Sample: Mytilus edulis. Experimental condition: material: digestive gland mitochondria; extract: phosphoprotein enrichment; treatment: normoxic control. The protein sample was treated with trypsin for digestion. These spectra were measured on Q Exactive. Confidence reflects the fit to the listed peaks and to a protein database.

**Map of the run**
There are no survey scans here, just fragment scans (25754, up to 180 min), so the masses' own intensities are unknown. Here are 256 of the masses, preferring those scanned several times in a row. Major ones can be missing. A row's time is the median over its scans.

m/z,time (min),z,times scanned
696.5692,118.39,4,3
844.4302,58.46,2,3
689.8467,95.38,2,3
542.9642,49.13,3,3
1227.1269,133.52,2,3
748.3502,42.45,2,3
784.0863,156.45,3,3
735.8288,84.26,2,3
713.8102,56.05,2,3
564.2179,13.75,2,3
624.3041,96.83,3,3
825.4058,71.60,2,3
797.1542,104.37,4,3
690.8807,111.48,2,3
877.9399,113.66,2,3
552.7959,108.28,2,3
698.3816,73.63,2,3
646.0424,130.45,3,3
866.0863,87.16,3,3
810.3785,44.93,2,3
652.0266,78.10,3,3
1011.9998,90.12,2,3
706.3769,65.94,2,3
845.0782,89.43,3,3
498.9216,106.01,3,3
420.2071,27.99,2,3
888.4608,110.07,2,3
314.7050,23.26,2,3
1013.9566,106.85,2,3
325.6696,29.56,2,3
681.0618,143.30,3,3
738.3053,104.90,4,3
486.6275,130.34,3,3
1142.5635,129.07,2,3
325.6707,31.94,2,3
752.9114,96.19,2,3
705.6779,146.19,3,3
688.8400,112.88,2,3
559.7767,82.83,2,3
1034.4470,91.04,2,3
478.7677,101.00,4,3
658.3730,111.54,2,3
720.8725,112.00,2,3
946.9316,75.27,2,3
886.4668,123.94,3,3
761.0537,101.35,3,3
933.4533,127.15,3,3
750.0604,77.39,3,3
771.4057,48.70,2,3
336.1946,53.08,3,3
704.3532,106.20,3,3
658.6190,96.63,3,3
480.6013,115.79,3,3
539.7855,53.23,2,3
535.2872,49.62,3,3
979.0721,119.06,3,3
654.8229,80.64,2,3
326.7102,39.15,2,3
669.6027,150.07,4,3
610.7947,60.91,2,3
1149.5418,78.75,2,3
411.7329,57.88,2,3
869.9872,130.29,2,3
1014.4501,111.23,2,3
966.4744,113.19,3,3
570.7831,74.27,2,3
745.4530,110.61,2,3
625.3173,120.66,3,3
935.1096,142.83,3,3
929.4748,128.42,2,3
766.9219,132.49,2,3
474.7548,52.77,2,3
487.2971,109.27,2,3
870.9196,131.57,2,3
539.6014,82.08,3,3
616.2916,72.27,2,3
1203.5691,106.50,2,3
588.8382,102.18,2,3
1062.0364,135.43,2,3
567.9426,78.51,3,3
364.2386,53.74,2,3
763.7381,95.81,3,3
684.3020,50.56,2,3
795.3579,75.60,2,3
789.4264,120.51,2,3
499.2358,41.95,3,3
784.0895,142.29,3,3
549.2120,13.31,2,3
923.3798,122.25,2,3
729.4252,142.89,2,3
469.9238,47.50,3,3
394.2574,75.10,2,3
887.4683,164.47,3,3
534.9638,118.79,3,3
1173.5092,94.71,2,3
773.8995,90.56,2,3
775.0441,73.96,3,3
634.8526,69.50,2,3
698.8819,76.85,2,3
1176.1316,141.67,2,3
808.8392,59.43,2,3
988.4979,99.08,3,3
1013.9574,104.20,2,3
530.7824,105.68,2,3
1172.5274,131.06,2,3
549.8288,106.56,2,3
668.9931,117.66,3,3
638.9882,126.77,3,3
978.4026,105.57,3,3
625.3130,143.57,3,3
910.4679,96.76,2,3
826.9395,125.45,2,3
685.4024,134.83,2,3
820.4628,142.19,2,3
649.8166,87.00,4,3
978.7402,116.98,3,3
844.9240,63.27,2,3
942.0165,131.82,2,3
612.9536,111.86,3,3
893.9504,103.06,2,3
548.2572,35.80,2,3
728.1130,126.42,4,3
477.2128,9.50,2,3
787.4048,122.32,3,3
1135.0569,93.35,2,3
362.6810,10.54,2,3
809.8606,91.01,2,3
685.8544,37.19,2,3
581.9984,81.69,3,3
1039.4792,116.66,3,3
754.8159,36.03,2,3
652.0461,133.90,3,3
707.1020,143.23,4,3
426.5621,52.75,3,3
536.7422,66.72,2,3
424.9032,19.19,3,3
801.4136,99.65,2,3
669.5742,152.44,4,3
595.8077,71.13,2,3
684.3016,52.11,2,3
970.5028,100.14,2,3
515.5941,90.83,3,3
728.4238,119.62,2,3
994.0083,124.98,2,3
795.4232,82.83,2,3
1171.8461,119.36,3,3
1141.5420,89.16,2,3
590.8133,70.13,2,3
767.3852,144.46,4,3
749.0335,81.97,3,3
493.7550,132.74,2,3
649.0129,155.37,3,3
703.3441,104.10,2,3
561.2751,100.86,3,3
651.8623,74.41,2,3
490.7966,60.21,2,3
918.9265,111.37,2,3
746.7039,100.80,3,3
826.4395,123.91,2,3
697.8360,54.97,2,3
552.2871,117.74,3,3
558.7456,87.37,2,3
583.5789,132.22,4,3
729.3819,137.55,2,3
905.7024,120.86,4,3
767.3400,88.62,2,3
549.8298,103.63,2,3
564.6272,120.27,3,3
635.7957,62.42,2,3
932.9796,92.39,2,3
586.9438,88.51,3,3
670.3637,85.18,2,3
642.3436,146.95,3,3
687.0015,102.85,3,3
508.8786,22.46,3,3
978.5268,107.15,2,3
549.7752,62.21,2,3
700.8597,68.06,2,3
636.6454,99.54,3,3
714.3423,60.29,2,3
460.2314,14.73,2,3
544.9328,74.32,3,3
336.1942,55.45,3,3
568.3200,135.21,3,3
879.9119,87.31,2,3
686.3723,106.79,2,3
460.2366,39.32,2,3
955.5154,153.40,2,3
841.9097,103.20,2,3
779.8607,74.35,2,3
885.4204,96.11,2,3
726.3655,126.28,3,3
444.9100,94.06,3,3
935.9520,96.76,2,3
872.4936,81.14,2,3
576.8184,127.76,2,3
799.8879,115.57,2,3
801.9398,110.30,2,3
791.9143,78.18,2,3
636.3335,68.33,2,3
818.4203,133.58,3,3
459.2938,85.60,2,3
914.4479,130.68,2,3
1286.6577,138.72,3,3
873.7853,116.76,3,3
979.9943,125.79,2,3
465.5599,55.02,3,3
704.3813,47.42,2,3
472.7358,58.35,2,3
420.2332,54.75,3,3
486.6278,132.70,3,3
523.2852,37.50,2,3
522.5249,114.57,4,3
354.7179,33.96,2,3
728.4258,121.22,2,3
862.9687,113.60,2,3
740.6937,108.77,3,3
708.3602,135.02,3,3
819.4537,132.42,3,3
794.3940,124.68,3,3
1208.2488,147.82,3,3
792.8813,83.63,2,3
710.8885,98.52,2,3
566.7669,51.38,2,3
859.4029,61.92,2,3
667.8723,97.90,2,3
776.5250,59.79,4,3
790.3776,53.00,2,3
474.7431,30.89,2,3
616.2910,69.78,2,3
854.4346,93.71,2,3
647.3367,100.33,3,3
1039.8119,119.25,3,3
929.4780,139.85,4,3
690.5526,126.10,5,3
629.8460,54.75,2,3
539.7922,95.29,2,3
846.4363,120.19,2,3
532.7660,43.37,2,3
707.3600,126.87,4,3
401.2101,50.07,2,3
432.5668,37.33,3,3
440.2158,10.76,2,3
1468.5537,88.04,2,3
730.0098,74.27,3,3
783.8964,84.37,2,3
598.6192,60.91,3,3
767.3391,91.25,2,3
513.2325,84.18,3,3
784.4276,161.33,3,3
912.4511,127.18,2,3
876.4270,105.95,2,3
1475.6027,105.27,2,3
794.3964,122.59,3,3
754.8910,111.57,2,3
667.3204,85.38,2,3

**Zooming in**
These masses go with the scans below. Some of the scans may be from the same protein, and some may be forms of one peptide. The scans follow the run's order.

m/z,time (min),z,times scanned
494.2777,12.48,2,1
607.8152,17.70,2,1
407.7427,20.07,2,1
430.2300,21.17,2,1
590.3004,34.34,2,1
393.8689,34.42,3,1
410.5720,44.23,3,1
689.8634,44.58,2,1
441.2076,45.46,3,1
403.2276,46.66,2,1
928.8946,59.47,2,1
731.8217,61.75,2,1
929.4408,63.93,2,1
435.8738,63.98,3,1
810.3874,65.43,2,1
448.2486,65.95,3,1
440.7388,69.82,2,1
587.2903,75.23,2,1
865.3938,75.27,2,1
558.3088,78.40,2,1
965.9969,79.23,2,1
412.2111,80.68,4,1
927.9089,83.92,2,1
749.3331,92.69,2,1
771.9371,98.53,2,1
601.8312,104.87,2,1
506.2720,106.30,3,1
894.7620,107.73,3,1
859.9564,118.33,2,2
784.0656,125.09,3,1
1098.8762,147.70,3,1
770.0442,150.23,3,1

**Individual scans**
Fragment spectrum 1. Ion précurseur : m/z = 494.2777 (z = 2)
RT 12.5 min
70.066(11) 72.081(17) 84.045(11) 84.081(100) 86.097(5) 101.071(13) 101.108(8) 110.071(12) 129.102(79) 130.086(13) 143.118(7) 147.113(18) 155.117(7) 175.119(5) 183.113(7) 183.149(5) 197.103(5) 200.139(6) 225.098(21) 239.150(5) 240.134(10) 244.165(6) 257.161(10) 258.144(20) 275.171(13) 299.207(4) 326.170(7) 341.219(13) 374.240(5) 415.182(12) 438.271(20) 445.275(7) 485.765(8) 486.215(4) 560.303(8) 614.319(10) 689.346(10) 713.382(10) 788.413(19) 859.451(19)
What each peak is: 72.081 = imm. V; 84.045 = imm. E-H2O; 84.081 = imm. K-NH3; 101.071 = imm. Q; 101.108 = a(1); 129.102 = y(1)-H2O; 130.086 = y(1)-NH3; 147.113 = y(1); 183.113 = b(2)-NH3; 200.139 = b(2); 257.161 = y(2)-H2O; 258.144 = y(2)-NH3; 275.171 = y(2); 299.207 = b(3); 374.240 = y(3); 415.182 = internal AVED; 445.275 = y(4); 485.765 = prec-NH3++; 560.303 = y(5); 614.319 = b(6); 689.346 = y(6); 713.382 = b(7); 788.413 = y(7); 859.451 = y(8)
First choice: KAVEDAVQK
Match probability: 99%
Competing matches: none
Protein: Hydroxysteroid dehydrogenase-like protein 2 (MEDL_53305, A0A8S3U654)

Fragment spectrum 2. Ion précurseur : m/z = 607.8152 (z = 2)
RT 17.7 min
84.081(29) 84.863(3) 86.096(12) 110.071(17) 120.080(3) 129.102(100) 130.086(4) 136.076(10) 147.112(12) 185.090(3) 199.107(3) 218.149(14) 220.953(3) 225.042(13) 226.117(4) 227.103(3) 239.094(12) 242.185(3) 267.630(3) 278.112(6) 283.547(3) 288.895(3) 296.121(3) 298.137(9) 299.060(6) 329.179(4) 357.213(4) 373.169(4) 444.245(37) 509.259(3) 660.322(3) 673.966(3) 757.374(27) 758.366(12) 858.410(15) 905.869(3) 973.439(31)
What each peak is: 84.081 = imm. K-NH3; 86.096 = imm. L/I; 129.102 = y(1)-H2O; 130.086 = y(1)-NH3; 147.112 = y(1); 218.149 = y(2); 242.185 = b(2); 298.137 = internal PEA; 329.179 = y(3)-H2O; 357.213 = b(3); 444.245 = y(4); 660.322 = y(6); 757.374 = y(7); 858.410 = y(8); 973.439 = y(9)
First choice: LKDTPSEPEAK
Match probability: 99%
Competing matches: none
Protein: RAB6A (MEDL_37455, A0A8S3SRC9)

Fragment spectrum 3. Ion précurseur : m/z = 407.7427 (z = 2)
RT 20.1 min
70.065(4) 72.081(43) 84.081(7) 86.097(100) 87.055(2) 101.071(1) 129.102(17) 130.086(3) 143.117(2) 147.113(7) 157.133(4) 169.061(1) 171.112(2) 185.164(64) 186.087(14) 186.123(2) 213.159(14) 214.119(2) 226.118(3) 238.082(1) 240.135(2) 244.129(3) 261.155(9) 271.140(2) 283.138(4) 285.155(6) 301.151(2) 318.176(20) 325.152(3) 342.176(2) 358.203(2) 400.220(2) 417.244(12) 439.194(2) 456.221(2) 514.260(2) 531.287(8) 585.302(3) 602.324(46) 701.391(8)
What each peak is: 72.081 = imm. V; 84.081 = imm. K-NH3; 86.097 = imm. L/I; 87.055 = imm. N; 129.102 = y(1)-H2O; 130.086 = y(1)-NH3; 143.117 = internal VA-CO; 147.113 = y(1); 171.112 = internal VA; 185.164 = a(2); 186.087 = internal AN; 186.123 = internal NV-CO; 213.159 = b(2); 214.119 = internal NV; 244.129 = y(2)-NH3; 261.155 = y(2); 271.140 = internal NVG; 285.155 = internal VAN; 301.151 = y(3)-NH3; 318.176 = y(3); 342.176 = internal ANVG; 400.220 = y(4)-NH3; 417.244 = y(4); 514.260 = y(5)-NH3; 531.287 = y(5); 585.302 = y(6)-NH3; 602.324 = y(6); 701.391 = y(7)
First choice: LVANVGNK
Match probability: 99%
Competing matches: none
Protein: Proteasome subunit alpha type (MEDL_52999, A0A8S3UDK6)

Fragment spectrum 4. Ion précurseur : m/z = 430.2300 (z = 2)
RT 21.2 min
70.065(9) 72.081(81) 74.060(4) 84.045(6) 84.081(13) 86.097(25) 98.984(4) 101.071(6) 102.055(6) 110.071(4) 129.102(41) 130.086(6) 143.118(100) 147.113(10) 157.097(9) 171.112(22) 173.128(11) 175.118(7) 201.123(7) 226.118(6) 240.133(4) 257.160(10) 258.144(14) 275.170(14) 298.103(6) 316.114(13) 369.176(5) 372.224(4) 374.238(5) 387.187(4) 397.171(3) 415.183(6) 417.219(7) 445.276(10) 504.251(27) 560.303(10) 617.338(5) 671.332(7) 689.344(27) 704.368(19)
Compared with scan 1, the neutral mass is about 128.10 Da lighter. Shared peaks include scan 1's y(1), y(2), y(3), y(4), y(5) and y(6). Moved by the same mass: scan 1's b(3) to 171.112 (b(2) here).
What each peak is: 72.081 = imm. V; 84.045 = imm. E-H2O; 84.081 = imm. K-NH3; 101.071 = imm. Q; 102.055 = imm. E; 129.102 = y(1)-H2O; 130.086 = y(1)-NH3; 143.118 = a(2); 147.113 = y(1); 171.112 = b(2); 257.160 = y(2)-H2O; 258.144 = y(2)-NH3; 275.170 = y(2); 298.103 = internal EDA-H2O; 316.114 = internal EDA; 374.238 = y(3); 387.187 = a(4); 397.171 = b(4)-H2O; 415.183 = b(4); 445.276 = y(4); 560.303 = y(5); 671.332 = y(6)-H2O; 689.344 = y(6)
First choice: AVEDAVQK
Match probability: 99%
Competing matches: none
Protein: Hydroxysteroid dehydrogenase-like protein 2 (MEDL_53305, A0A8S3U654)

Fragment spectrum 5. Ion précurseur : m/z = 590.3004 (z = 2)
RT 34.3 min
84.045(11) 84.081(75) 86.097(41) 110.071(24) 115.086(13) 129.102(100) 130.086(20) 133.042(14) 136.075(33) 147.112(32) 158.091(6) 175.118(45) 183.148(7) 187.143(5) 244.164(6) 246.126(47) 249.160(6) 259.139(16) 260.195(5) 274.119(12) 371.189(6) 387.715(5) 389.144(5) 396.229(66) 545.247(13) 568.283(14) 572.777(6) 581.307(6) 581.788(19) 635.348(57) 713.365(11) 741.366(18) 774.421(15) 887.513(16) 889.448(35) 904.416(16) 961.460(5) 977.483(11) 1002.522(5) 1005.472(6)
What each peak is: 86.097 = imm. L/I; 133.042 = a(1); 136.075 = imm. Y; 158.091 = y(1)-NH3; 175.118 = y(1); 246.126 = a(2); 259.139 = y(2)-NH3; 274.119 = b(2); 371.189 = b(6)++; 387.715 = y(6)-NH3++; 389.144 = b(3); 396.229 = y(6)++; 545.247 = b(4); 581.307 = prec-H2O++; 581.788 = prec-NH3++; 635.348 = y(5); 741.366 = b(6); 774.421 = y(6)-NH3; 889.448 = y(7)-NH3; 904.416 = b(7); 977.483 = a(8); 1002.522 = y(8)-NH3; 1005.472 = b(8)
First choice: C(cam)LDRPVYTR
Match probability: 99%
Competing matches: none
Protein: Vitellogenin (MEDL_8662, A0A8S3QDI8)

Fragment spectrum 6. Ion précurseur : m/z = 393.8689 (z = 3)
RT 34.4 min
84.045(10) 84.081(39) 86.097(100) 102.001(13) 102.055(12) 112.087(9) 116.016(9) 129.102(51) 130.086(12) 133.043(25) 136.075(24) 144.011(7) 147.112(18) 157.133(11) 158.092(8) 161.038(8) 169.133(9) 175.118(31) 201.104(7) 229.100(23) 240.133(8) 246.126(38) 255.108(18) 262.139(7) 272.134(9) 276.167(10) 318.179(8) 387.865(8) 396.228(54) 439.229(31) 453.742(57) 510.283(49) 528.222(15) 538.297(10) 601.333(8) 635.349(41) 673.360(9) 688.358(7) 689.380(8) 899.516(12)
The same neutral mass as scan 5, in a different charge state and at about the same time. Shared peaks include scan 5's y(1), y(5) and y(6)++.
What each peak is: 86.097 = imm. L/I; 112.087 = imm. R-NH3; 133.043 = a(1); 136.075 = imm. Y; 158.092 = y(1)-NH3; 175.118 = y(1); 246.126 = a(2); 272.134 = internal DR; 276.167 = y(2); 318.179 = y(5)++; 387.865 = prec-H2O+++; 396.228 = y(6)++; 439.229 = y(3); 453.742 = y(7)++; 510.283 = y(8)++; 528.222 = b(4)-NH3; 538.297 = y(4); 635.349 = y(5)
First choice: C(cam)LDRPVYTR
Match probability: 99%
Competing matches: none
Protein: Vitellogenin (MEDL_8662, A0A8S3QDI8)

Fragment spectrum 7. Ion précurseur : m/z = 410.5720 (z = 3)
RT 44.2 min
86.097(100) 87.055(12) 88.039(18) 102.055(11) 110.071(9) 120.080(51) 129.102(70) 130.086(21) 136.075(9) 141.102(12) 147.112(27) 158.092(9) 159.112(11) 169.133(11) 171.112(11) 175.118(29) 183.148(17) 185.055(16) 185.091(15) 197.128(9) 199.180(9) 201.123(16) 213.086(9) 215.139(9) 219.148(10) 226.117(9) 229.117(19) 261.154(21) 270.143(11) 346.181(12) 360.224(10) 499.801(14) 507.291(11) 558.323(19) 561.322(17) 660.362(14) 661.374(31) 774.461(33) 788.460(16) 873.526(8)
What each peak is: 86.097 = imm. L/I; 87.055 = imm. N; 120.080 = imm. F; 129.102 = y(1)-H2O; 130.086 = y(1)-NH3; 141.102 = a(2); 147.112 = y(1); 261.154 = y(2); 270.143 = b(3); 360.224 = internal VLF; 661.374 = y(5); 774.461 = y(6); 873.526 = y(7)
First choice: APTSVLFRPNK
Match probability: 99%
Competing matches: none
Protein: Heat shock 70 kDa protein 12A (MEDL_8424, A0A8S3QB39)

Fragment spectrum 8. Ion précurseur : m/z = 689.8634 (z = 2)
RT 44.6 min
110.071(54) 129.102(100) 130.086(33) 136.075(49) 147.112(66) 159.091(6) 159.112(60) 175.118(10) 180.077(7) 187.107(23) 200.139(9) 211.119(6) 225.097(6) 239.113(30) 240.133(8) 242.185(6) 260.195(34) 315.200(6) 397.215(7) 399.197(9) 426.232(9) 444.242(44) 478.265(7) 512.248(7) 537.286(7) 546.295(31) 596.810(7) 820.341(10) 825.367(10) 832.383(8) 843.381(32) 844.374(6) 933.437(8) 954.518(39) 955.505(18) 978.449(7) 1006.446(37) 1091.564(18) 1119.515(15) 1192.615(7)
What each peak is: 110.071 = imm. H; 129.102 = y(1)-H2O; 130.086 = y(1)-NH3; 136.075 = imm. Y; 147.112 = y(1); 159.112 = a(2); 187.107 = b(2); 211.119 = internal TH-CO; 225.097 = internal HS; 239.113 = internal TH; 242.185 = y(2)-H2O; 260.195 = y(2); 512.248 = b(5); 537.286 = y(9)-H2O++; 546.295 = y(9)++; 596.810 = y(10)++; 825.367 = b(8)-H2O; 843.381 = b(8); 954.518 = y(8); 978.449 = a(9); 1006.446 = b(9); 1091.564 = y(9); 1119.515 = b(10); 1192.615 = y(10)
First choice: SVTHSTTEYILK
Match probability: 99%
Competing matches: none
Protein: MACPF domain-containing protein (MEDL_41642, A0A8S3TI81)

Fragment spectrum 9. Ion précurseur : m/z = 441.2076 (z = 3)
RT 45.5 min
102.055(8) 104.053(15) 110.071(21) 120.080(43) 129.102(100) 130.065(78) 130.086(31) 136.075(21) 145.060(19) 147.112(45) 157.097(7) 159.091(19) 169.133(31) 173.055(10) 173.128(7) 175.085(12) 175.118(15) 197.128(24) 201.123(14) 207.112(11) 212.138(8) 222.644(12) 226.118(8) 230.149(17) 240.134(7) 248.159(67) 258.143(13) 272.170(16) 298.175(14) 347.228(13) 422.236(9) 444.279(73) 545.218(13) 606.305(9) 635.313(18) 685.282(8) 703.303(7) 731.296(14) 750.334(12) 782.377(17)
What each peak is: 102.055 = imm. E; 104.053 = imm. M; 129.102 = y(1)-H2O; 130.086 = y(1)-NH3; 145.060 = a(2); 147.112 = y(1); 159.091 = imm. W; 173.055 = b(2); 222.644 = y(4)++; 230.149 = y(2)-H2O; 248.159 = y(2); 298.175 = internal PVT; 347.228 = y(3); 444.279 = y(4); 545.218 = b(5); 703.303 = a(6); 731.296 = b(6)
First choice: DGDKEWM(ox)PVTK
Match probability: 99%
Competing matches: none
Protein: Small ribosomal subunit protein uS5 (MEDL_48894, A0A8S3TRQ2)

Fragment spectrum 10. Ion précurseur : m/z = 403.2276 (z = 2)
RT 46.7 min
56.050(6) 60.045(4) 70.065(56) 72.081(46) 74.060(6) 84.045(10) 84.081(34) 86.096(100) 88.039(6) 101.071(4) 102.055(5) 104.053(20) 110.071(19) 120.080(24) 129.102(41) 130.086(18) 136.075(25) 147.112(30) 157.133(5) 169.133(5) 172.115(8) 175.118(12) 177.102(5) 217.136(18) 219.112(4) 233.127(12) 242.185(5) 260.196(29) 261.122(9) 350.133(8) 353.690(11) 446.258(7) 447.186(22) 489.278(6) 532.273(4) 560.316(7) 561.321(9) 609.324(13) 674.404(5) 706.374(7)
What each peak is: 70.065 = imm. P; 72.081 = imm. V; 84.081 = imm. K-NH3; 86.096 = imm. L/I; 88.039 = imm. D; 129.102 = y(1)-H2O; 130.086 = y(1)-NH3; 136.075 = imm. Y; 147.112 = y(1); 169.133 = a(2); 233.127 = internal PY-CO; 242.185 = y(2)-H2O; 260.196 = y(2); 261.122 = internal PY; 350.133 = internal YAD; 353.690 = y(6)++; 446.258 = y(4); 447.186 = internal PYAD; 609.324 = y(5); 706.374 = y(6)
First choice: VPYADLK
Match probability: 99%
Competing matches: none
Protein: Vitellogenin (MEDL_8662, A0A8S3QDI8)

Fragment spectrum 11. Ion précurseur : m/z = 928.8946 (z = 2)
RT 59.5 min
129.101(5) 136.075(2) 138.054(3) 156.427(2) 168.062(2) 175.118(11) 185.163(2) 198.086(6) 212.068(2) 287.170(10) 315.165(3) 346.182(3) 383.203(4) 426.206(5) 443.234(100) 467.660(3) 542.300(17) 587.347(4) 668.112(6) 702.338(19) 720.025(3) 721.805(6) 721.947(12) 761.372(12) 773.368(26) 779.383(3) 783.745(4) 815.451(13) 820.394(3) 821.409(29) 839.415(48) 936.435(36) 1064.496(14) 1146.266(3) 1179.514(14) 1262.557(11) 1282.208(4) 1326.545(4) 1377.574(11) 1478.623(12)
What each peak is: 136.075 = imm. Y; 175.118 = y(1); 198.086 = b(3)-H2O; 287.170 = a(4); 315.165 = b(4); 346.182 = y(3); 426.206 = y(4)-NH3; 443.234 = y(4); 542.300 = y(5); 702.338 = y(6); 773.368 = y(7); 936.435 = y(8); 1064.496 = y(9); 1179.514 = y(10); 1262.557 = y(11)-CH4SO; 1326.545 = y(11); 1377.574 = y(12)-CH4SO; 1478.623 = y(13)-CH4SO
First choice: ASGVTDM(ox)DQYAC(cam)VPGNR
Match probability: 99%
Competing matches: none
Protein: Hydroxysteroid dehydrogenase-like protein 2 (MEDL_53305, A0A8S3U654)

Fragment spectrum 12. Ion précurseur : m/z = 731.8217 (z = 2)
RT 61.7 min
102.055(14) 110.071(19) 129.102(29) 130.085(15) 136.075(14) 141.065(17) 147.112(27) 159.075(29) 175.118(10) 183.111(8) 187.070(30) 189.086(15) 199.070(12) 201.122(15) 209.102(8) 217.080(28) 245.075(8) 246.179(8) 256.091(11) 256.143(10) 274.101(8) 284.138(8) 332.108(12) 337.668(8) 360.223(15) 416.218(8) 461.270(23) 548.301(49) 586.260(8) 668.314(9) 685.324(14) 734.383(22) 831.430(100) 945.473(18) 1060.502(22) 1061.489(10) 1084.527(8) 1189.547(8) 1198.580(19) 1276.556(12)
What each peak is: 102.055 = imm. E; 129.102 = y(1)-H2O; 130.085 = y(1)-NH3; 147.112 = y(1); 159.075 = a(2); 187.070 = b(2); 189.086 = internal ST; 199.070 = internal ES-H2O; 217.080 = internal ES; 245.075 = internal ED; 246.179 = y(2); 256.091 = b(3)-H2O; 256.143 = internal PW-CO; 274.101 = b(3); 284.138 = internal PW; 332.108 = internal SED; 360.223 = y(3); 416.218 = y(7)++; 461.270 = y(4); 548.301 = y(5); 586.260 = internal PWSTN; 685.324 = internal PWSTNV; 734.383 = y(6); 831.430 = y(7); 945.473 = y(8); 1060.502 = y(9); 1189.547 = y(10); 1276.556 = y(11)
First choice: GESEDNPWSTNVK
Match probability: 99%
Competing matches: none
Protein: a variant or close relative of Vitellogenin (MEDL_8662, A0A8S3QDI8)

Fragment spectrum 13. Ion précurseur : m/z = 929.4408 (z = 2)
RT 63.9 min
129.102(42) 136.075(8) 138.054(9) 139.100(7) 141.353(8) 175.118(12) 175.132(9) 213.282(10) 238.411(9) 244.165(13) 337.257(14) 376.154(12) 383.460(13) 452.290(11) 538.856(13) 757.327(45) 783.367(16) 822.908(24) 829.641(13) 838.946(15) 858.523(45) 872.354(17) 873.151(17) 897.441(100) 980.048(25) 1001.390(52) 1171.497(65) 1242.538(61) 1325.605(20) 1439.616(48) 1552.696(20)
What each peak is: 136.075 = imm. Y; 175.118 = y(1); 337.257 = b(3)-H2O; 452.290 = b(4)-NH3; 757.327 = y(6); 872.354 = y(7); 897.441 = prec-CH4SO++; 1001.390 = y(8); 1171.497 = y(10); 1242.538 = y(11); 1439.616 = y(13)-CH4SO; 1552.696 = y(14)-CH4SO
First choice: KLLNM(ox)AGIEDC(cam)YTSAR
Match probability: 90%
Competing matches: none
Protein: Small ribosomal subunit protein uS5 (MEDL_48894, A0A8S3TRQ2)

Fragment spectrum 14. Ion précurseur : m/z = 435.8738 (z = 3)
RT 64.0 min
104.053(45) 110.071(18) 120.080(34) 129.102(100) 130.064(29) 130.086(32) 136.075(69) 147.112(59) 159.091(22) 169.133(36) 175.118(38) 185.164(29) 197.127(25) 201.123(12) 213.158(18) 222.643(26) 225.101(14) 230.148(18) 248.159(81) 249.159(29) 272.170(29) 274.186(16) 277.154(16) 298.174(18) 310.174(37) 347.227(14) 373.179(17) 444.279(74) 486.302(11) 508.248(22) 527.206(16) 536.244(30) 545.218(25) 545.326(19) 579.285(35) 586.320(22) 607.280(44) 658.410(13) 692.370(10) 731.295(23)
Against scan 9, the neutral mass is about 16.00 Da lighter. Recurring here: that scan's b(5), b(6), y(1), y(2), y(3), y(4) and y(4)++.
What each peak is: 104.053 = imm. M; 129.102 = y(1)-H2O; 130.086 = y(1)-NH3; 147.112 = y(1); 159.091 = imm. W; 222.643 = y(4)++; 230.148 = y(2)-H2O; 248.159 = y(2); 298.174 = internal PVT; 347.227 = y(3); 444.279 = y(4); 527.206 = b(5)-H2O; 545.218 = b(5); 731.295 = b(6)
First choice: DGDKEWMPVTK
Match probability: 99%
Competing matches: none
Protein: Small ribosomal subunit protein uS5 (MEDL_48894, A0A8S3TRQ2)

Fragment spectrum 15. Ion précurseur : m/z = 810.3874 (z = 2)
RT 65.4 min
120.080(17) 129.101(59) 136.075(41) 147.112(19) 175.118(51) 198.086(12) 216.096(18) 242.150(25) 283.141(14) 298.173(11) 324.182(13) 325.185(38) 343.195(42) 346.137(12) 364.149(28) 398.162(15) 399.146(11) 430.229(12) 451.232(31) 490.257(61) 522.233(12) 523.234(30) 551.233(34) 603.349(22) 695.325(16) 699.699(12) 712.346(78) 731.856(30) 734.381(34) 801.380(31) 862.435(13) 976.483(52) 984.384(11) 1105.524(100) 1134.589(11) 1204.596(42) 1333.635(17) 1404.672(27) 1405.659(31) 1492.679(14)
What each peak is: 175.118 = y(1); 198.086 = b(2)-H2O; 216.096 = b(2); 398.162 = b(4)-H2O; 399.146 = b(4)-NH3; 490.257 = y(4); 603.349 = y(5); 734.381 = y(6); 801.380 = prec-H2O++; 862.435 = y(7); 976.483 = y(8); 1105.524 = y(9); 1204.596 = y(10); 1333.635 = y(11); 1404.672 = y(12)
First choice: QSAEVENQMISVER
Match probability: 99%
Competing matches: none
Protein: ABCC4 (MEDL_50747, A0A8S3TXI7)

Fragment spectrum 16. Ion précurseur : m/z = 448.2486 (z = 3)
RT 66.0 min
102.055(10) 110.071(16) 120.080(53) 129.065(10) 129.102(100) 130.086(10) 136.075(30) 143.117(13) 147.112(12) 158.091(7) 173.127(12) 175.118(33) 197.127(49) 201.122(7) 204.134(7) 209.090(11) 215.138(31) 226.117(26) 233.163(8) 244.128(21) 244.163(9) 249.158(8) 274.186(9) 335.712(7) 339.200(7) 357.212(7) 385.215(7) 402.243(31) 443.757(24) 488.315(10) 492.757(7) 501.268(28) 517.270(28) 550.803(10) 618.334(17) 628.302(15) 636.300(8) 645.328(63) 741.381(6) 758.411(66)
What each peak is: 102.055 = a(1); 158.091 = y(1)-NH3; 175.118 = y(1); 215.138 = a(2); 244.128 = internal DK; 274.186 = y(2); 357.212 = internal DKL; 385.215 = y(3)-NH3; 402.243 = y(3); 443.757 = y(7)++; 492.757 = y(8)-NH3++; 501.268 = y(8)++; 517.270 = y(4); 550.803 = y(9)++; 628.302 = y(5)-NH3; 645.328 = y(5); 741.381 = y(6)-NH3; 758.411 = y(6)
First choice: ELVDKLQDQVR
Match probability: 99%
Competing matches: none
Protein: Vitellogenin (MEDL_8662, A0A8S3QDI8)

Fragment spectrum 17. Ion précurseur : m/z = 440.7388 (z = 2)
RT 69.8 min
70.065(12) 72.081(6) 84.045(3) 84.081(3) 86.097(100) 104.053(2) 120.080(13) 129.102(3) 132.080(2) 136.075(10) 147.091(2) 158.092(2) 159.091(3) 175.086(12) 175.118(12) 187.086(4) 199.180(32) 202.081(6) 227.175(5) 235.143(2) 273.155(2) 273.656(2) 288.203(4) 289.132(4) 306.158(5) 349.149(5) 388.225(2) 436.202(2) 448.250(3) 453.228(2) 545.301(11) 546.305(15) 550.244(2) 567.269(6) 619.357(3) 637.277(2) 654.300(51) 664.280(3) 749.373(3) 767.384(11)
What each peak is: 86.097 = imm. L/I; 104.053 = imm. M; 120.080 = imm. F; 158.092 = y(1)-NH3; 175.118 = y(1); 199.180 = a(2); 202.081 = internal SN; 227.175 = b(2); 289.132 = y(2)-NH3; 306.158 = y(2); 349.149 = internal SNF; 436.202 = y(3)-NH3; 453.228 = y(3); 550.244 = y(4)-NH3; 567.269 = y(4); 637.277 = y(5)-NH3; 654.300 = y(5); 749.373 = y(6)-H2O; 767.384 = y(6)
First choice: LLSNFMR
Match probability: 99%
Competing matches: none
Protein: Proteasome subunit alpha type (MEDL_52999, A0A8S3UDK6)

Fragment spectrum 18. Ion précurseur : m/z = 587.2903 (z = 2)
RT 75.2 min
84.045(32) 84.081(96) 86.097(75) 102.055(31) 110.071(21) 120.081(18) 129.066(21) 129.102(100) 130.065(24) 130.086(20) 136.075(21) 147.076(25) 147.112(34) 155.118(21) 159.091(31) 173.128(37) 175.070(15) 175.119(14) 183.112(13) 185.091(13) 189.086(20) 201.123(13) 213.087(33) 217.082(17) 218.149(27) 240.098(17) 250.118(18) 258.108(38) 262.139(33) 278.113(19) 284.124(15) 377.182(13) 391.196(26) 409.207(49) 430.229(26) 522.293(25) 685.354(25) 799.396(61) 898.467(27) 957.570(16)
What each peak is: 84.081 = imm. K-NH3; 86.097 = imm. L/I; 120.081 = imm. F; 129.102 = y(1)-H2O; 130.086 = y(1)-NH3; 136.075 = imm. Y; 147.076 = a(2); 147.112 = y(1); 173.128 = internal TV-CO; 175.070 = b(2); 183.112 = internal TV-H2O; 189.086 = internal ST; 201.123 = internal TV; 250.118 = internal NY-CO; 258.108 = b(3)-H2O; 262.139 = y(2); 278.113 = internal NY; 377.182 = internal VNY; 391.196 = y(3)-H2O; 409.207 = y(3); 522.293 = y(4); 685.354 = y(5); 799.396 = y(6); 898.467 = y(7)
First choice: SSTVNYLFDK
Match probability: 99%
Competing matches: none
Protein: MACPF domain-containing protein (MEDL_41642, A0A8S3TI81)

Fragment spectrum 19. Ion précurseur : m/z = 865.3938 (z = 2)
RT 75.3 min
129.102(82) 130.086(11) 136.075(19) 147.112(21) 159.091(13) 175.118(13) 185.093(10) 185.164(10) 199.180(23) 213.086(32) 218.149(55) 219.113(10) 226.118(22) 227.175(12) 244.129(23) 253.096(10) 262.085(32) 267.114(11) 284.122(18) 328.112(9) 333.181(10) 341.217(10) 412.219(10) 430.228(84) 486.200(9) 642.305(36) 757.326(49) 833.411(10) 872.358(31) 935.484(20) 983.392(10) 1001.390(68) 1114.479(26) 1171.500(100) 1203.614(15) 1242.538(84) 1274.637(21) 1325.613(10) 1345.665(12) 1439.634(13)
Against scan 13, this peptide measures about 128.09 Da lighter. Recurring here: that scan's y(1), y(6), y(7), y(8), y(10) and y(11).
What each peak is: 136.075 = imm. Y; 175.118 = y(1); 199.180 = a(2); 227.175 = b(2); 262.085 = internal NM(ox); 341.217 = b(3); 757.326 = y(6); 872.358 = y(7); 983.392 = y(8)-H2O; 1001.390 = y(8); 1114.479 = y(9); 1171.500 = y(10); 1242.538 = y(11)
First choice: LLNM(ox)AGIEDC(cam)YTSAR
Match probability: 99%
Competing matches: none
Protein: Small ribosomal subunit protein uS5 (MEDL_48894, A0A8S3TRQ2)

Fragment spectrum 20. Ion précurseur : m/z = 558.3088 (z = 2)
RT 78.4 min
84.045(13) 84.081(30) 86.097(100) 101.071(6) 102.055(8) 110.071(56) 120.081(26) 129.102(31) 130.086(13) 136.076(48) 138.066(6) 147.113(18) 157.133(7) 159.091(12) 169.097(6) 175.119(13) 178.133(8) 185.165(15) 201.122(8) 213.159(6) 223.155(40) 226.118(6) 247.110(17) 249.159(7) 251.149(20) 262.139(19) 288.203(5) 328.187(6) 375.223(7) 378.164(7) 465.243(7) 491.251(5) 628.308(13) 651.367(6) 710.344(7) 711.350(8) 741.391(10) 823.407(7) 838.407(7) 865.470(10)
What each peak is: 84.081 = imm. K-NH3; 86.097 = imm. L/I; 110.071 = imm. H; 129.102 = y(1)-H2O; 130.086 = y(1)-NH3; 136.076 = imm. Y; 147.113 = y(1); 185.165 = internal IV-CO; 213.159 = internal IV; 223.155 = a(2); 251.149 = b(2); 262.139 = y(2); 328.187 = internal IVD; 375.223 = y(3); 378.164 = internal VDY; 465.243 = b(4); 491.251 = internal IVDY; 628.308 = b(5); 651.367 = y(5); 741.391 = b(6); 865.470 = y(7)
First choice: HIVDYLIDK
Match probability: 99%
Competing matches: none
Protein: ANKRD50 (MEDL_17266, A0A8S3R145)

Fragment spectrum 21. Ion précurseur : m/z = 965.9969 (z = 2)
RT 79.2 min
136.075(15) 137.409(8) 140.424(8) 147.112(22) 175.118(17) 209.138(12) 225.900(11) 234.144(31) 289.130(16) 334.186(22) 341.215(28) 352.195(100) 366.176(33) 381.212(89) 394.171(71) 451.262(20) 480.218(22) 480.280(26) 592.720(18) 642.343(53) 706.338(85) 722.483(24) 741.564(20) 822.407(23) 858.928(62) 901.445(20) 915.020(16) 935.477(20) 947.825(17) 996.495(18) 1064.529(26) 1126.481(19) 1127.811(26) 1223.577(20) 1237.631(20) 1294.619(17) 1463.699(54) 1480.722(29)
What each peak is: 147.112 = y(1); 234.144 = y(2); 334.186 = b(3)-H2O; 352.195 = b(3); 381.212 = y(3); 451.262 = b(4); 480.218 = internal HVQD; 480.280 = y(4); 822.407 = b(7); 858.928 = y(15)++; 996.495 = y(9); 1064.529 = b(9); 1237.631 = y(11); 1463.699 = y(13)-NH3; 1480.722 = y(13)
First choice: LTHVQDQLEQTSAVFSK
Match probability: 99%
Competing matches: none
Protein: Vitellogenin (MEDL_8662, A0A8S3QDI8)

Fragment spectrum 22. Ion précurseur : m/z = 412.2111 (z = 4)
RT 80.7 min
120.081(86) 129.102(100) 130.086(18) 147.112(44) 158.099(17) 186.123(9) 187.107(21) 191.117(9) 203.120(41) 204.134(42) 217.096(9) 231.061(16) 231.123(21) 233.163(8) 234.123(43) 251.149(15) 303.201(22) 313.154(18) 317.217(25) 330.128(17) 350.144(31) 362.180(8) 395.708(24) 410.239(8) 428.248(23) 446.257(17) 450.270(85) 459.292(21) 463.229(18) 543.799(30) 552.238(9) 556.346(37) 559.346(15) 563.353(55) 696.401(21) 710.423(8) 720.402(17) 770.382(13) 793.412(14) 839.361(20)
What each peak is: 120.081 = imm. F; 129.102 = y(1)-H2O; 130.086 = y(1)-NH3; 147.112 = y(1); 186.123 = y(2)-H2O; 187.107 = y(2)-NH3; 203.120 = a(2); 204.134 = y(2); 317.217 = y(3); 330.128 = internal VDD; 428.248 = y(4)-H2O; 446.257 = y(4); 543.799 = y(9)++; 559.346 = y(5); 696.401 = y(6)
First choice: MVDDVFDKHIEIGK
Match probability: 99%
Competing matches: none
Protein: Heat shock 70 kDa protein 12A (MEDL_8424, A0A8S3QB39)

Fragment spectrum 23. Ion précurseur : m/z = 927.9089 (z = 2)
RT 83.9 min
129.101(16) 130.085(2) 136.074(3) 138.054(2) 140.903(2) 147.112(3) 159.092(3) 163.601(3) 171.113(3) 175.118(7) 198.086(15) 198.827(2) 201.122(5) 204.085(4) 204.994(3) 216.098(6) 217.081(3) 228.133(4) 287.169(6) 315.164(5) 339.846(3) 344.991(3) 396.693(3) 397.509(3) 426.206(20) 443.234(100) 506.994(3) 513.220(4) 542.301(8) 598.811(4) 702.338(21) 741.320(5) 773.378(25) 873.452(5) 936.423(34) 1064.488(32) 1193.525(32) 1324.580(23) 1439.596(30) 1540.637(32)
What each peak is: no ion series assigned
First choice: unidentified

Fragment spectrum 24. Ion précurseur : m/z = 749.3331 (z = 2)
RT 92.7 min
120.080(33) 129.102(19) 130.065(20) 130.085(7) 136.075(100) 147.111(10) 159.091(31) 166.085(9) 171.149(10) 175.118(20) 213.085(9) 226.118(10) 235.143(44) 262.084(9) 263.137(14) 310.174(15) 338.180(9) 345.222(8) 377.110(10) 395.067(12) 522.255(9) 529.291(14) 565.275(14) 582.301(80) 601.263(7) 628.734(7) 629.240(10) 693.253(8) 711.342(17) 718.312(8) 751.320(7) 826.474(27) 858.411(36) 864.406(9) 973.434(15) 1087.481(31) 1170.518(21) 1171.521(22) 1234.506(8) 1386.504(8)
What each peak is: 120.080 = imm. F; 136.075 = imm. Y; 175.118 = y(1); 235.143 = a(2); 262.084 = internal M(ox)N; 263.137 = b(2); 338.180 = y(2); 377.110 = internal M(ox)ND; 565.275 = y(4)-NH3; 582.301 = y(4); 711.342 = y(5); 858.411 = y(6); 973.434 = y(7); 1087.481 = y(8); 1170.518 = y(9)-CH4SO; 1171.521 = y(9)-CH4SO iso1; 1234.506 = y(9)
First choice: YVM(ox)NDFEPFYR selected as M+1
Match probability: 99%
Competing matches: none
Protein: Vitellogenin (MEDL_8662, A0A8S3QDI8)

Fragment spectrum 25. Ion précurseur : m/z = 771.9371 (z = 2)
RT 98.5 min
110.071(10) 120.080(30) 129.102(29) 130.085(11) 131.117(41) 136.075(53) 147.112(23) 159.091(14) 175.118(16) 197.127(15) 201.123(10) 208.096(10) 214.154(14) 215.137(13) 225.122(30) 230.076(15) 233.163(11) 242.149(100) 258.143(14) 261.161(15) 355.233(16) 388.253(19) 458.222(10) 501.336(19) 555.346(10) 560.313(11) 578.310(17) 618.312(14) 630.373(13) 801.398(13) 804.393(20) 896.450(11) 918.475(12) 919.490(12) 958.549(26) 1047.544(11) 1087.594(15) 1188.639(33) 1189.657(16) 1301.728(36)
What each peak is: 129.102 = y(1)-H2O; 130.085 = y(1)-NH3; 147.112 = y(1); 197.127 = internal LT-H2O; 214.154 = a(2); 215.137 = internal LT; 225.122 = b(2)-NH3; 242.149 = b(2); 258.143 = y(2)-NH3; 355.233 = b(3); 388.253 = y(3); 458.222 = internal ETNL; 501.336 = y(4); 630.373 = y(5); 958.549 = y(8); 1087.594 = y(9); 1188.639 = y(10); 1301.728 = y(11)
First choice: LQLTETNLEILQK
Match probability: 99%
Competing matches: none
Protein: COLEC12 (MEDL_28617, A0A8S3S690)

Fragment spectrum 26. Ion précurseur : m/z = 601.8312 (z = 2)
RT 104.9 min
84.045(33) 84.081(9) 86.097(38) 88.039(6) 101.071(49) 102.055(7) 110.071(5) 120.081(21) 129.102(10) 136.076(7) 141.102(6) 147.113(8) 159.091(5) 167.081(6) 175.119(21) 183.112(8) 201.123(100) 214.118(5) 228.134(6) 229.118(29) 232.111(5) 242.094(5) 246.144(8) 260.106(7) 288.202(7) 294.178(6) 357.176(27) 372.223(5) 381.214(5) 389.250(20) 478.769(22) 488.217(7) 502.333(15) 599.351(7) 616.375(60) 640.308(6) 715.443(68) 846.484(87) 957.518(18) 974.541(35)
What each peak is: 84.045 = imm. Q-NH3; 86.097 = imm. L/I; 88.039 = a(1); 101.071 = imm. Q; 175.119 = y(1); 201.123 = a(2); 214.118 = internal VN; 228.134 = internal NI; 229.118 = b(2); 232.111 = internal QM-CO; 260.106 = internal QM; 288.202 = y(2); 357.176 = b(3); 372.223 = y(3)-NH3; 389.250 = y(3); 478.769 = y(8)-H2O++; 488.217 = b(4); 502.333 = y(4); 599.351 = y(5)-NH3; 616.375 = y(5); 715.443 = y(6); 846.484 = y(7); 957.518 = y(8)-NH3; 974.541 = y(8)
First choice: DLQMVNITLR
Match probability: 99%
Competing matches: none
Protein: PHB2 (MEDL_23661, A0A8S3RSP0)

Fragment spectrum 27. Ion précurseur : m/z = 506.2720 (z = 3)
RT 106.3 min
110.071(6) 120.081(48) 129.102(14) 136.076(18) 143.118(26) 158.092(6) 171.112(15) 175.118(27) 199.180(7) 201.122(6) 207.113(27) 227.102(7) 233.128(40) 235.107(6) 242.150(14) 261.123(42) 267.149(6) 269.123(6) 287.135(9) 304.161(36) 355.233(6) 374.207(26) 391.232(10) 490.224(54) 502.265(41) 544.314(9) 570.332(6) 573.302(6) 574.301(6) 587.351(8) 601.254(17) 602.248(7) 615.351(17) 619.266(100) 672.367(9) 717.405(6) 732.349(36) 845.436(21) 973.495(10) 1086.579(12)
What each peak is: 136.076 = imm. Y; 143.118 = a(2); 158.092 = y(1)-NH3; 171.112 = b(2); 175.118 = y(1); 233.128 = internal PY-CO; 242.150 = internal LQ; 261.123 = internal PY; 287.135 = y(2)-NH3; 304.161 = y(2); 355.233 = internal LQL; 374.207 = internal PYL; 490.224 = y(4); 502.265 = internal PYLQ; 544.314 = b(5); 601.254 = y(5)-H2O; 615.351 = internal PYLQL; 619.266 = y(5); 672.367 = b(6); 732.349 = y(6); 845.436 = y(7); 973.495 = y(8); 1086.579 = y(9)
First choice: VAPYLQLIEGEER
Match probability: 99%
Competing matches: none
Protein: Proteasome subunit alpha type (MEDL_52999, A0A8S3UDK6)

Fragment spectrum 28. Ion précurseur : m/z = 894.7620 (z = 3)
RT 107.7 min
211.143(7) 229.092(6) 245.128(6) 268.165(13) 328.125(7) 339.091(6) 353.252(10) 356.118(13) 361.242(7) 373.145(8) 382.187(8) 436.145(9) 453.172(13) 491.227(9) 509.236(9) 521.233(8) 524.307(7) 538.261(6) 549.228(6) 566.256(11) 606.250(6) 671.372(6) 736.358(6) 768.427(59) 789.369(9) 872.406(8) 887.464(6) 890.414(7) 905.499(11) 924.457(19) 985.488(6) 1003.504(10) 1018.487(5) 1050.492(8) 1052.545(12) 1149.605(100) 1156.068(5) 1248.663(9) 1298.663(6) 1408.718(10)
What each peak is: 211.143 = internal PL; 229.092 = internal NN; 245.128 = internal PF; 268.165 = internal PLG; 356.118 = b(4)-NH3; 361.242 = y(3); 373.145 = b(4); 382.187 = internal PFH; 453.172 = b(5)-NH3; 509.236 = internal PFYT; 524.307 = y(4); 566.256 = b(6)-NH3; 671.372 = y(5); 736.358 = b(8)-NH3; 768.427 = y(6); 789.369 = internal PFHPFY; 887.464 = y(7)-H2O; 1050.492 = y(18)++; 1052.545 = y(8); 1149.605 = y(9); 1248.663 = y(10); 1408.718 = y(11)
First choice: GSNNPLGIESGTM(ox)C(cam)VPFHPFYTIK
Match probability: 90%
Competing matches: none
Protein: Cytochrome b (CYTB, A0A2U8XIS1)

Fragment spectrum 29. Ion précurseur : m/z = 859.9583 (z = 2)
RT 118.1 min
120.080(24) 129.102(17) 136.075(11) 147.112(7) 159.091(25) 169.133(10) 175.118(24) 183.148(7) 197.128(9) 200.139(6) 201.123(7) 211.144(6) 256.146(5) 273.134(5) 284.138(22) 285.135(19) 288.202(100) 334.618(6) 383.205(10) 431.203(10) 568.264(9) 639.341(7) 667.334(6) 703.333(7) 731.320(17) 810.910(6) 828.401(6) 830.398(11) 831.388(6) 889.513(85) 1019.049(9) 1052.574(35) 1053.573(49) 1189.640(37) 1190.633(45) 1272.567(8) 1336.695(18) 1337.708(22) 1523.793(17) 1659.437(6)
What each peak is: 120.080 = imm. F; 136.075 = imm. Y; 159.091 = imm. W; 169.133 = a(2); 175.118 = y(1); 183.148 = internal PI-CO; 197.128 = b(2); 211.144 = internal PI; 256.146 = internal PW-CO; 284.138 = internal PW; 285.135 = internal FH; 288.202 = y(2); 383.205 = b(3); 568.264 = internal PWFH; 639.341 = a(5); 667.334 = b(5); 830.398 = b(6); 889.513 = y(7); 1052.574 = y(8); 1189.640 = y(9); 1190.633 = y(9) iso1; 1336.695 = y(10); 1337.708 = y(10) iso1
First choice: VPWFHYPIIYDIR
Match probability: 99%
Competing matches: none
Protein: PHB2 (MEDL_23661, A0A8S3RSP0)

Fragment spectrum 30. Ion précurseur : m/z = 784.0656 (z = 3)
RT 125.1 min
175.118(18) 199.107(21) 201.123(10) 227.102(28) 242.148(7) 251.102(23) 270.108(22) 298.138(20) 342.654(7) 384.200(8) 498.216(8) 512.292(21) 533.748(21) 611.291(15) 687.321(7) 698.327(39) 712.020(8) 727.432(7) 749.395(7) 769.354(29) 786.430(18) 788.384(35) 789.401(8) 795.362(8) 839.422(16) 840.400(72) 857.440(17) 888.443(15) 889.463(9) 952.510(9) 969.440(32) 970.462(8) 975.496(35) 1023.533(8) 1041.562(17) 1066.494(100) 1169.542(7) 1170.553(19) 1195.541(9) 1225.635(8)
What each peak is: 175.118 = y(1); 199.107 = internal EP-CO; 201.123 = internal IS; 227.102 = internal EP; 242.148 = b(3); 298.138 = internal PEA; 498.216 = y(3); 533.748 = y(9)++; 611.291 = y(4); 698.327 = y(5); 769.354 = y(6); 788.384 = y(14)-H2O++; 839.422 = b(9)-H2O; 840.400 = y(7); 857.440 = b(9); 952.510 = b(10)-H2O; 969.440 = y(8); 1023.533 = b(11)-H2O; 1041.562 = b(11); 1066.494 = y(9); 1195.541 = y(10)
First choice: AGISGEQLTLALEPEAASLYC(cam)R selected as M+1
Match probability: 99%
Competing matches: none
Protein: Heat shock 70 kDa protein 12A (MEDL_8424, A0A8S3QB39)

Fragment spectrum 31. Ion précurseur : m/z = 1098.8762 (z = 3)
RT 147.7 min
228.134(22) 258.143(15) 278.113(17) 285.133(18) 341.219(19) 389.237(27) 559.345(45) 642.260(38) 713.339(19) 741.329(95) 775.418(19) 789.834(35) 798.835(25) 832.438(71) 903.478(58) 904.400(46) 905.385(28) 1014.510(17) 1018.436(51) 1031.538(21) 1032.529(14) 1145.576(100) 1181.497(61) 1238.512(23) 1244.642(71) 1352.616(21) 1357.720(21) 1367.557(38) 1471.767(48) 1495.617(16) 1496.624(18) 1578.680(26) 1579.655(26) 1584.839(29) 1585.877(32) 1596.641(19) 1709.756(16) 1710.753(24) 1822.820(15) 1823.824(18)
What each peak is: 228.134 = internal QV; 258.143 = y(2)-H2O; 278.113 = internal YN; 285.133 = b(2); 341.219 = internal IIN; 389.237 = y(3); 559.345 = y(5); 642.260 = b(5); 741.329 = b(6); 775.418 = y(7); 789.834 = b(13)-H2O++; 798.835 = b(13)++; 832.438 = y(8); 903.478 = y(9); 904.400 = b(7); 1014.510 = y(10)-NH3; 1018.436 = b(8); 1031.538 = y(10); 1145.576 = y(11); 1181.497 = b(9); 1238.512 = b(10); 1244.642 = y(12); 1357.720 = y(13); 1367.557 = b(11); 1471.767 = y(14); 1495.617 = b(12); 1496.624 = b(12) iso1; 1579.655 = b(13)-NH3; 1584.839 = y(15); 1596.641 = b(13); 1709.756 = b(14); 1710.753 = b(14) iso1; 1822.820 = b(15); 1823.824 = b(15) iso1
First choice: HFDNQVYNYGEQTIINLVNQAGSEGLLEK selected as M+1
Match probability: 99%
Competing matches: none
Protein: Phosphatidylinositol-3-phosphatase SAC1 (MEDL_58254, A0A8S3UIQ5)

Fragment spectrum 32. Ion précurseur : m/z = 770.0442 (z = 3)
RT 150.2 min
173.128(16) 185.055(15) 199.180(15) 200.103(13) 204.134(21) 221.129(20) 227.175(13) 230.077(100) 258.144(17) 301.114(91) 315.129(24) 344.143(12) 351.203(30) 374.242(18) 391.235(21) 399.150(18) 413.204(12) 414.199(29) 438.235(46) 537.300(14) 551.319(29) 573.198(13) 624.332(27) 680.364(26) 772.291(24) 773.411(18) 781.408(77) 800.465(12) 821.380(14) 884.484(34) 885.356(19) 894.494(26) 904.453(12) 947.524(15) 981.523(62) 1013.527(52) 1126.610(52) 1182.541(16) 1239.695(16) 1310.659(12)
What each peak is: 200.103 = b(2); 204.134 = y(2); 315.129 = b(3); 344.143 = internal LDD; 351.203 = y(3); 438.235 = y(4); 551.319 = y(5); 573.198 = internal DFYM(ox); 680.364 = y(6); 772.291 = b(6); 781.408 = y(7); 821.380 = b(7)-CH4SO; 894.494 = y(8); 981.523 = y(9); 1310.659 = y(12)
First choice: AQDFYM(ox)ILDDVSITELSFGK
Match probability: 99%
Competing matches: none
Protein: PHB2 (MEDL_23661, A0A8S3RSP0)

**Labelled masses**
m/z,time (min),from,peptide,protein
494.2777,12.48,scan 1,KAVEDAVQK,Hydroxysteroid dehydrogenase-like protein 2 (A0A8S3U654)
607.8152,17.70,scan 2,LKDTPSEPEAK,RAB6A (A0A8S3SRC9)
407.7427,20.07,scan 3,LVANVGNK,Proteasome subunit alpha type (A0A8S3UDK6)
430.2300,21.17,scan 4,AVEDAVQK,Hydroxysteroid dehydrogenase-like protein 2 (A0A8S3U654)
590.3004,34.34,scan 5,C(cam)LDRPVYTR,Vitellogenin (A0A8S3QDI8)
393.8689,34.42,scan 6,C(cam)LDRPVYTR,Vitellogenin (A0A8S3QDI8)
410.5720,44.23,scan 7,APTSVLFRPNK,Heat shock 70 kDa protein 12A (A0A8S3QB39)
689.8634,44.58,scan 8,SVTHSTTEYILK,MACPF domain-containing protein (A0A8S3TI81)
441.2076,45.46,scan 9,DGDKEWM(ox)PVTK,Small ribosomal subunit protein uS5 (A0A8S3TRQ2)
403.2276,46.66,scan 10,VPYADLK,Vitellogenin (A0A8S3QDI8)
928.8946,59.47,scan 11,ASGVTDM(ox)DQYAC(cam)VPGNR,Hydroxysteroid dehydrogenase-like protein 2 (A0A8S3U654)
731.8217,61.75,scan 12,GESEDNPWSTNVK,a variant or close relative of Vitellogenin (A0A8S3QDI8)
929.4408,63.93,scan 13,KLLNM(ox)AGIEDC(cam)YTSAR,Small ribosomal subunit protein uS5 (A0A8S3TRQ2)
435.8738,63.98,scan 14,DGDKEWMPVTK,Small ribosomal subunit protein uS5 (A0A8S3TRQ2)
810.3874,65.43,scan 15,QSAEVENQMISVER,ABCC4 (A0A8S3TXI7)
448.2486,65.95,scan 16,ELVDKLQDQVR,Vitellogenin (A0A8S3QDI8)
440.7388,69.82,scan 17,LLSNFMR,Proteasome subunit alpha type (A0A8S3UDK6)
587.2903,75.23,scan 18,SSTVNYLFDK,MACPF domain-containing protein (A0A8S3TI81)
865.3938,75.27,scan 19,LLNM(ox)AGIEDC(cam)YTSAR,Small ribosomal subunit protein uS5 (A0A8S3TRQ2)
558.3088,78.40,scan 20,HIVDYLIDK,ANKRD50 (A0A8S3R145)
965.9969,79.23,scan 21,LTHVQDQLEQTSAVFSK,Vitellogenin (A0A8S3QDI8)
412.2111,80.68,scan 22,MVDDVFDKHIEIGK,Heat shock 70 kDa protein 12A (A0A8S3QB39)
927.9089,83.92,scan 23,unlabelled,-
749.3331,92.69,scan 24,YVM(ox)NDFEPFYR selected as M+1,Vitellogenin (A0A8S3QDI8)
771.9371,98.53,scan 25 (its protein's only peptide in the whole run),LQLTETNLEILQK,COLEC12 (A0A8S3S690) (rests on one peptide)
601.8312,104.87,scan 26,DLQMVNITLR,PHB2 (A0A8S3RSP0)
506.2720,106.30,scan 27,VAPYLQLIEGEER,Proteasome subunit alpha type (A0A8S3UDK6)
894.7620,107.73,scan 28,GSNNPLGIESGTM(ox)C(cam)VPFHPFYTIK,CYTB
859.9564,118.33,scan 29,VPWFHYPIIYDIR,PHB2 (A0A8S3RSP0)
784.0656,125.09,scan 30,AGISGEQLTLALEPEAASLYC(cam)R selected as M+1,Heat shock 70 kDa protein 12A (A0A8S3QB39)
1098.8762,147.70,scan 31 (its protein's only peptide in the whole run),HFDNQVYNYGEQTIINLVNQAGSEGLLEK selected as M+1,Phosphatidylinositol-3-phosphatase SAC1 (A0A8S3UIQ5) (rests on one peptide)
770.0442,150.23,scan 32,AQDFYM(ox)ILDDVSITELSFGK,PHB2 (A0A8S3RSP0)

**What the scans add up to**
- Scans 1, 4 and 11: 3 peptides of Hydroxysteroid dehydrogenase-like protein 2 (MEDL_53305, A0A8S3U654). These scans cover residues 83-91 and 266-282 of its 410 residues.
- Scans 3, 17 and 27: 3 peptides of Proteasome subunit alpha type (MEDL_52999, A0A8S3UDK6). These scans cover residues 83-89, 108-115 and 229-241 of its 286 residues.
- Scans 5, 6, 10, 12, 16, 21 and 24: 6 peptides of Vitellogenin (MEDL_8662, A0A8S3QDI8) or of its close relatives.
- Scans 7, 22 and 30: 3 peptides of Heat shock 70 kDa protein 12A (MEDL_8424, A0A8S3QB39). These scans cover residues 141-151, 270-291 and 496-509 of its 599 residues.
- Scans 8 and 18: 2 peptides of MACPF domain-containing protein (MEDL_41642, A0A8S3TI81). These scans cover residues 105-114 and 124-135 of its 917 residues.
- Scans 9, 13, 14 and 19: 3 peptides of Small ribosomal subunit protein uS5 (MEDL_48894, A0A8S3TRQ2). These scans cover residues 52-62 and 209-224 of its 240 residues.
- Scans 26, 29 and 32: 3 peptides of PHB2 (MEDL_23661, A0A8S3RSP0). These scans cover residues 69-81, 95-104 and 169-188 of its 367 residues.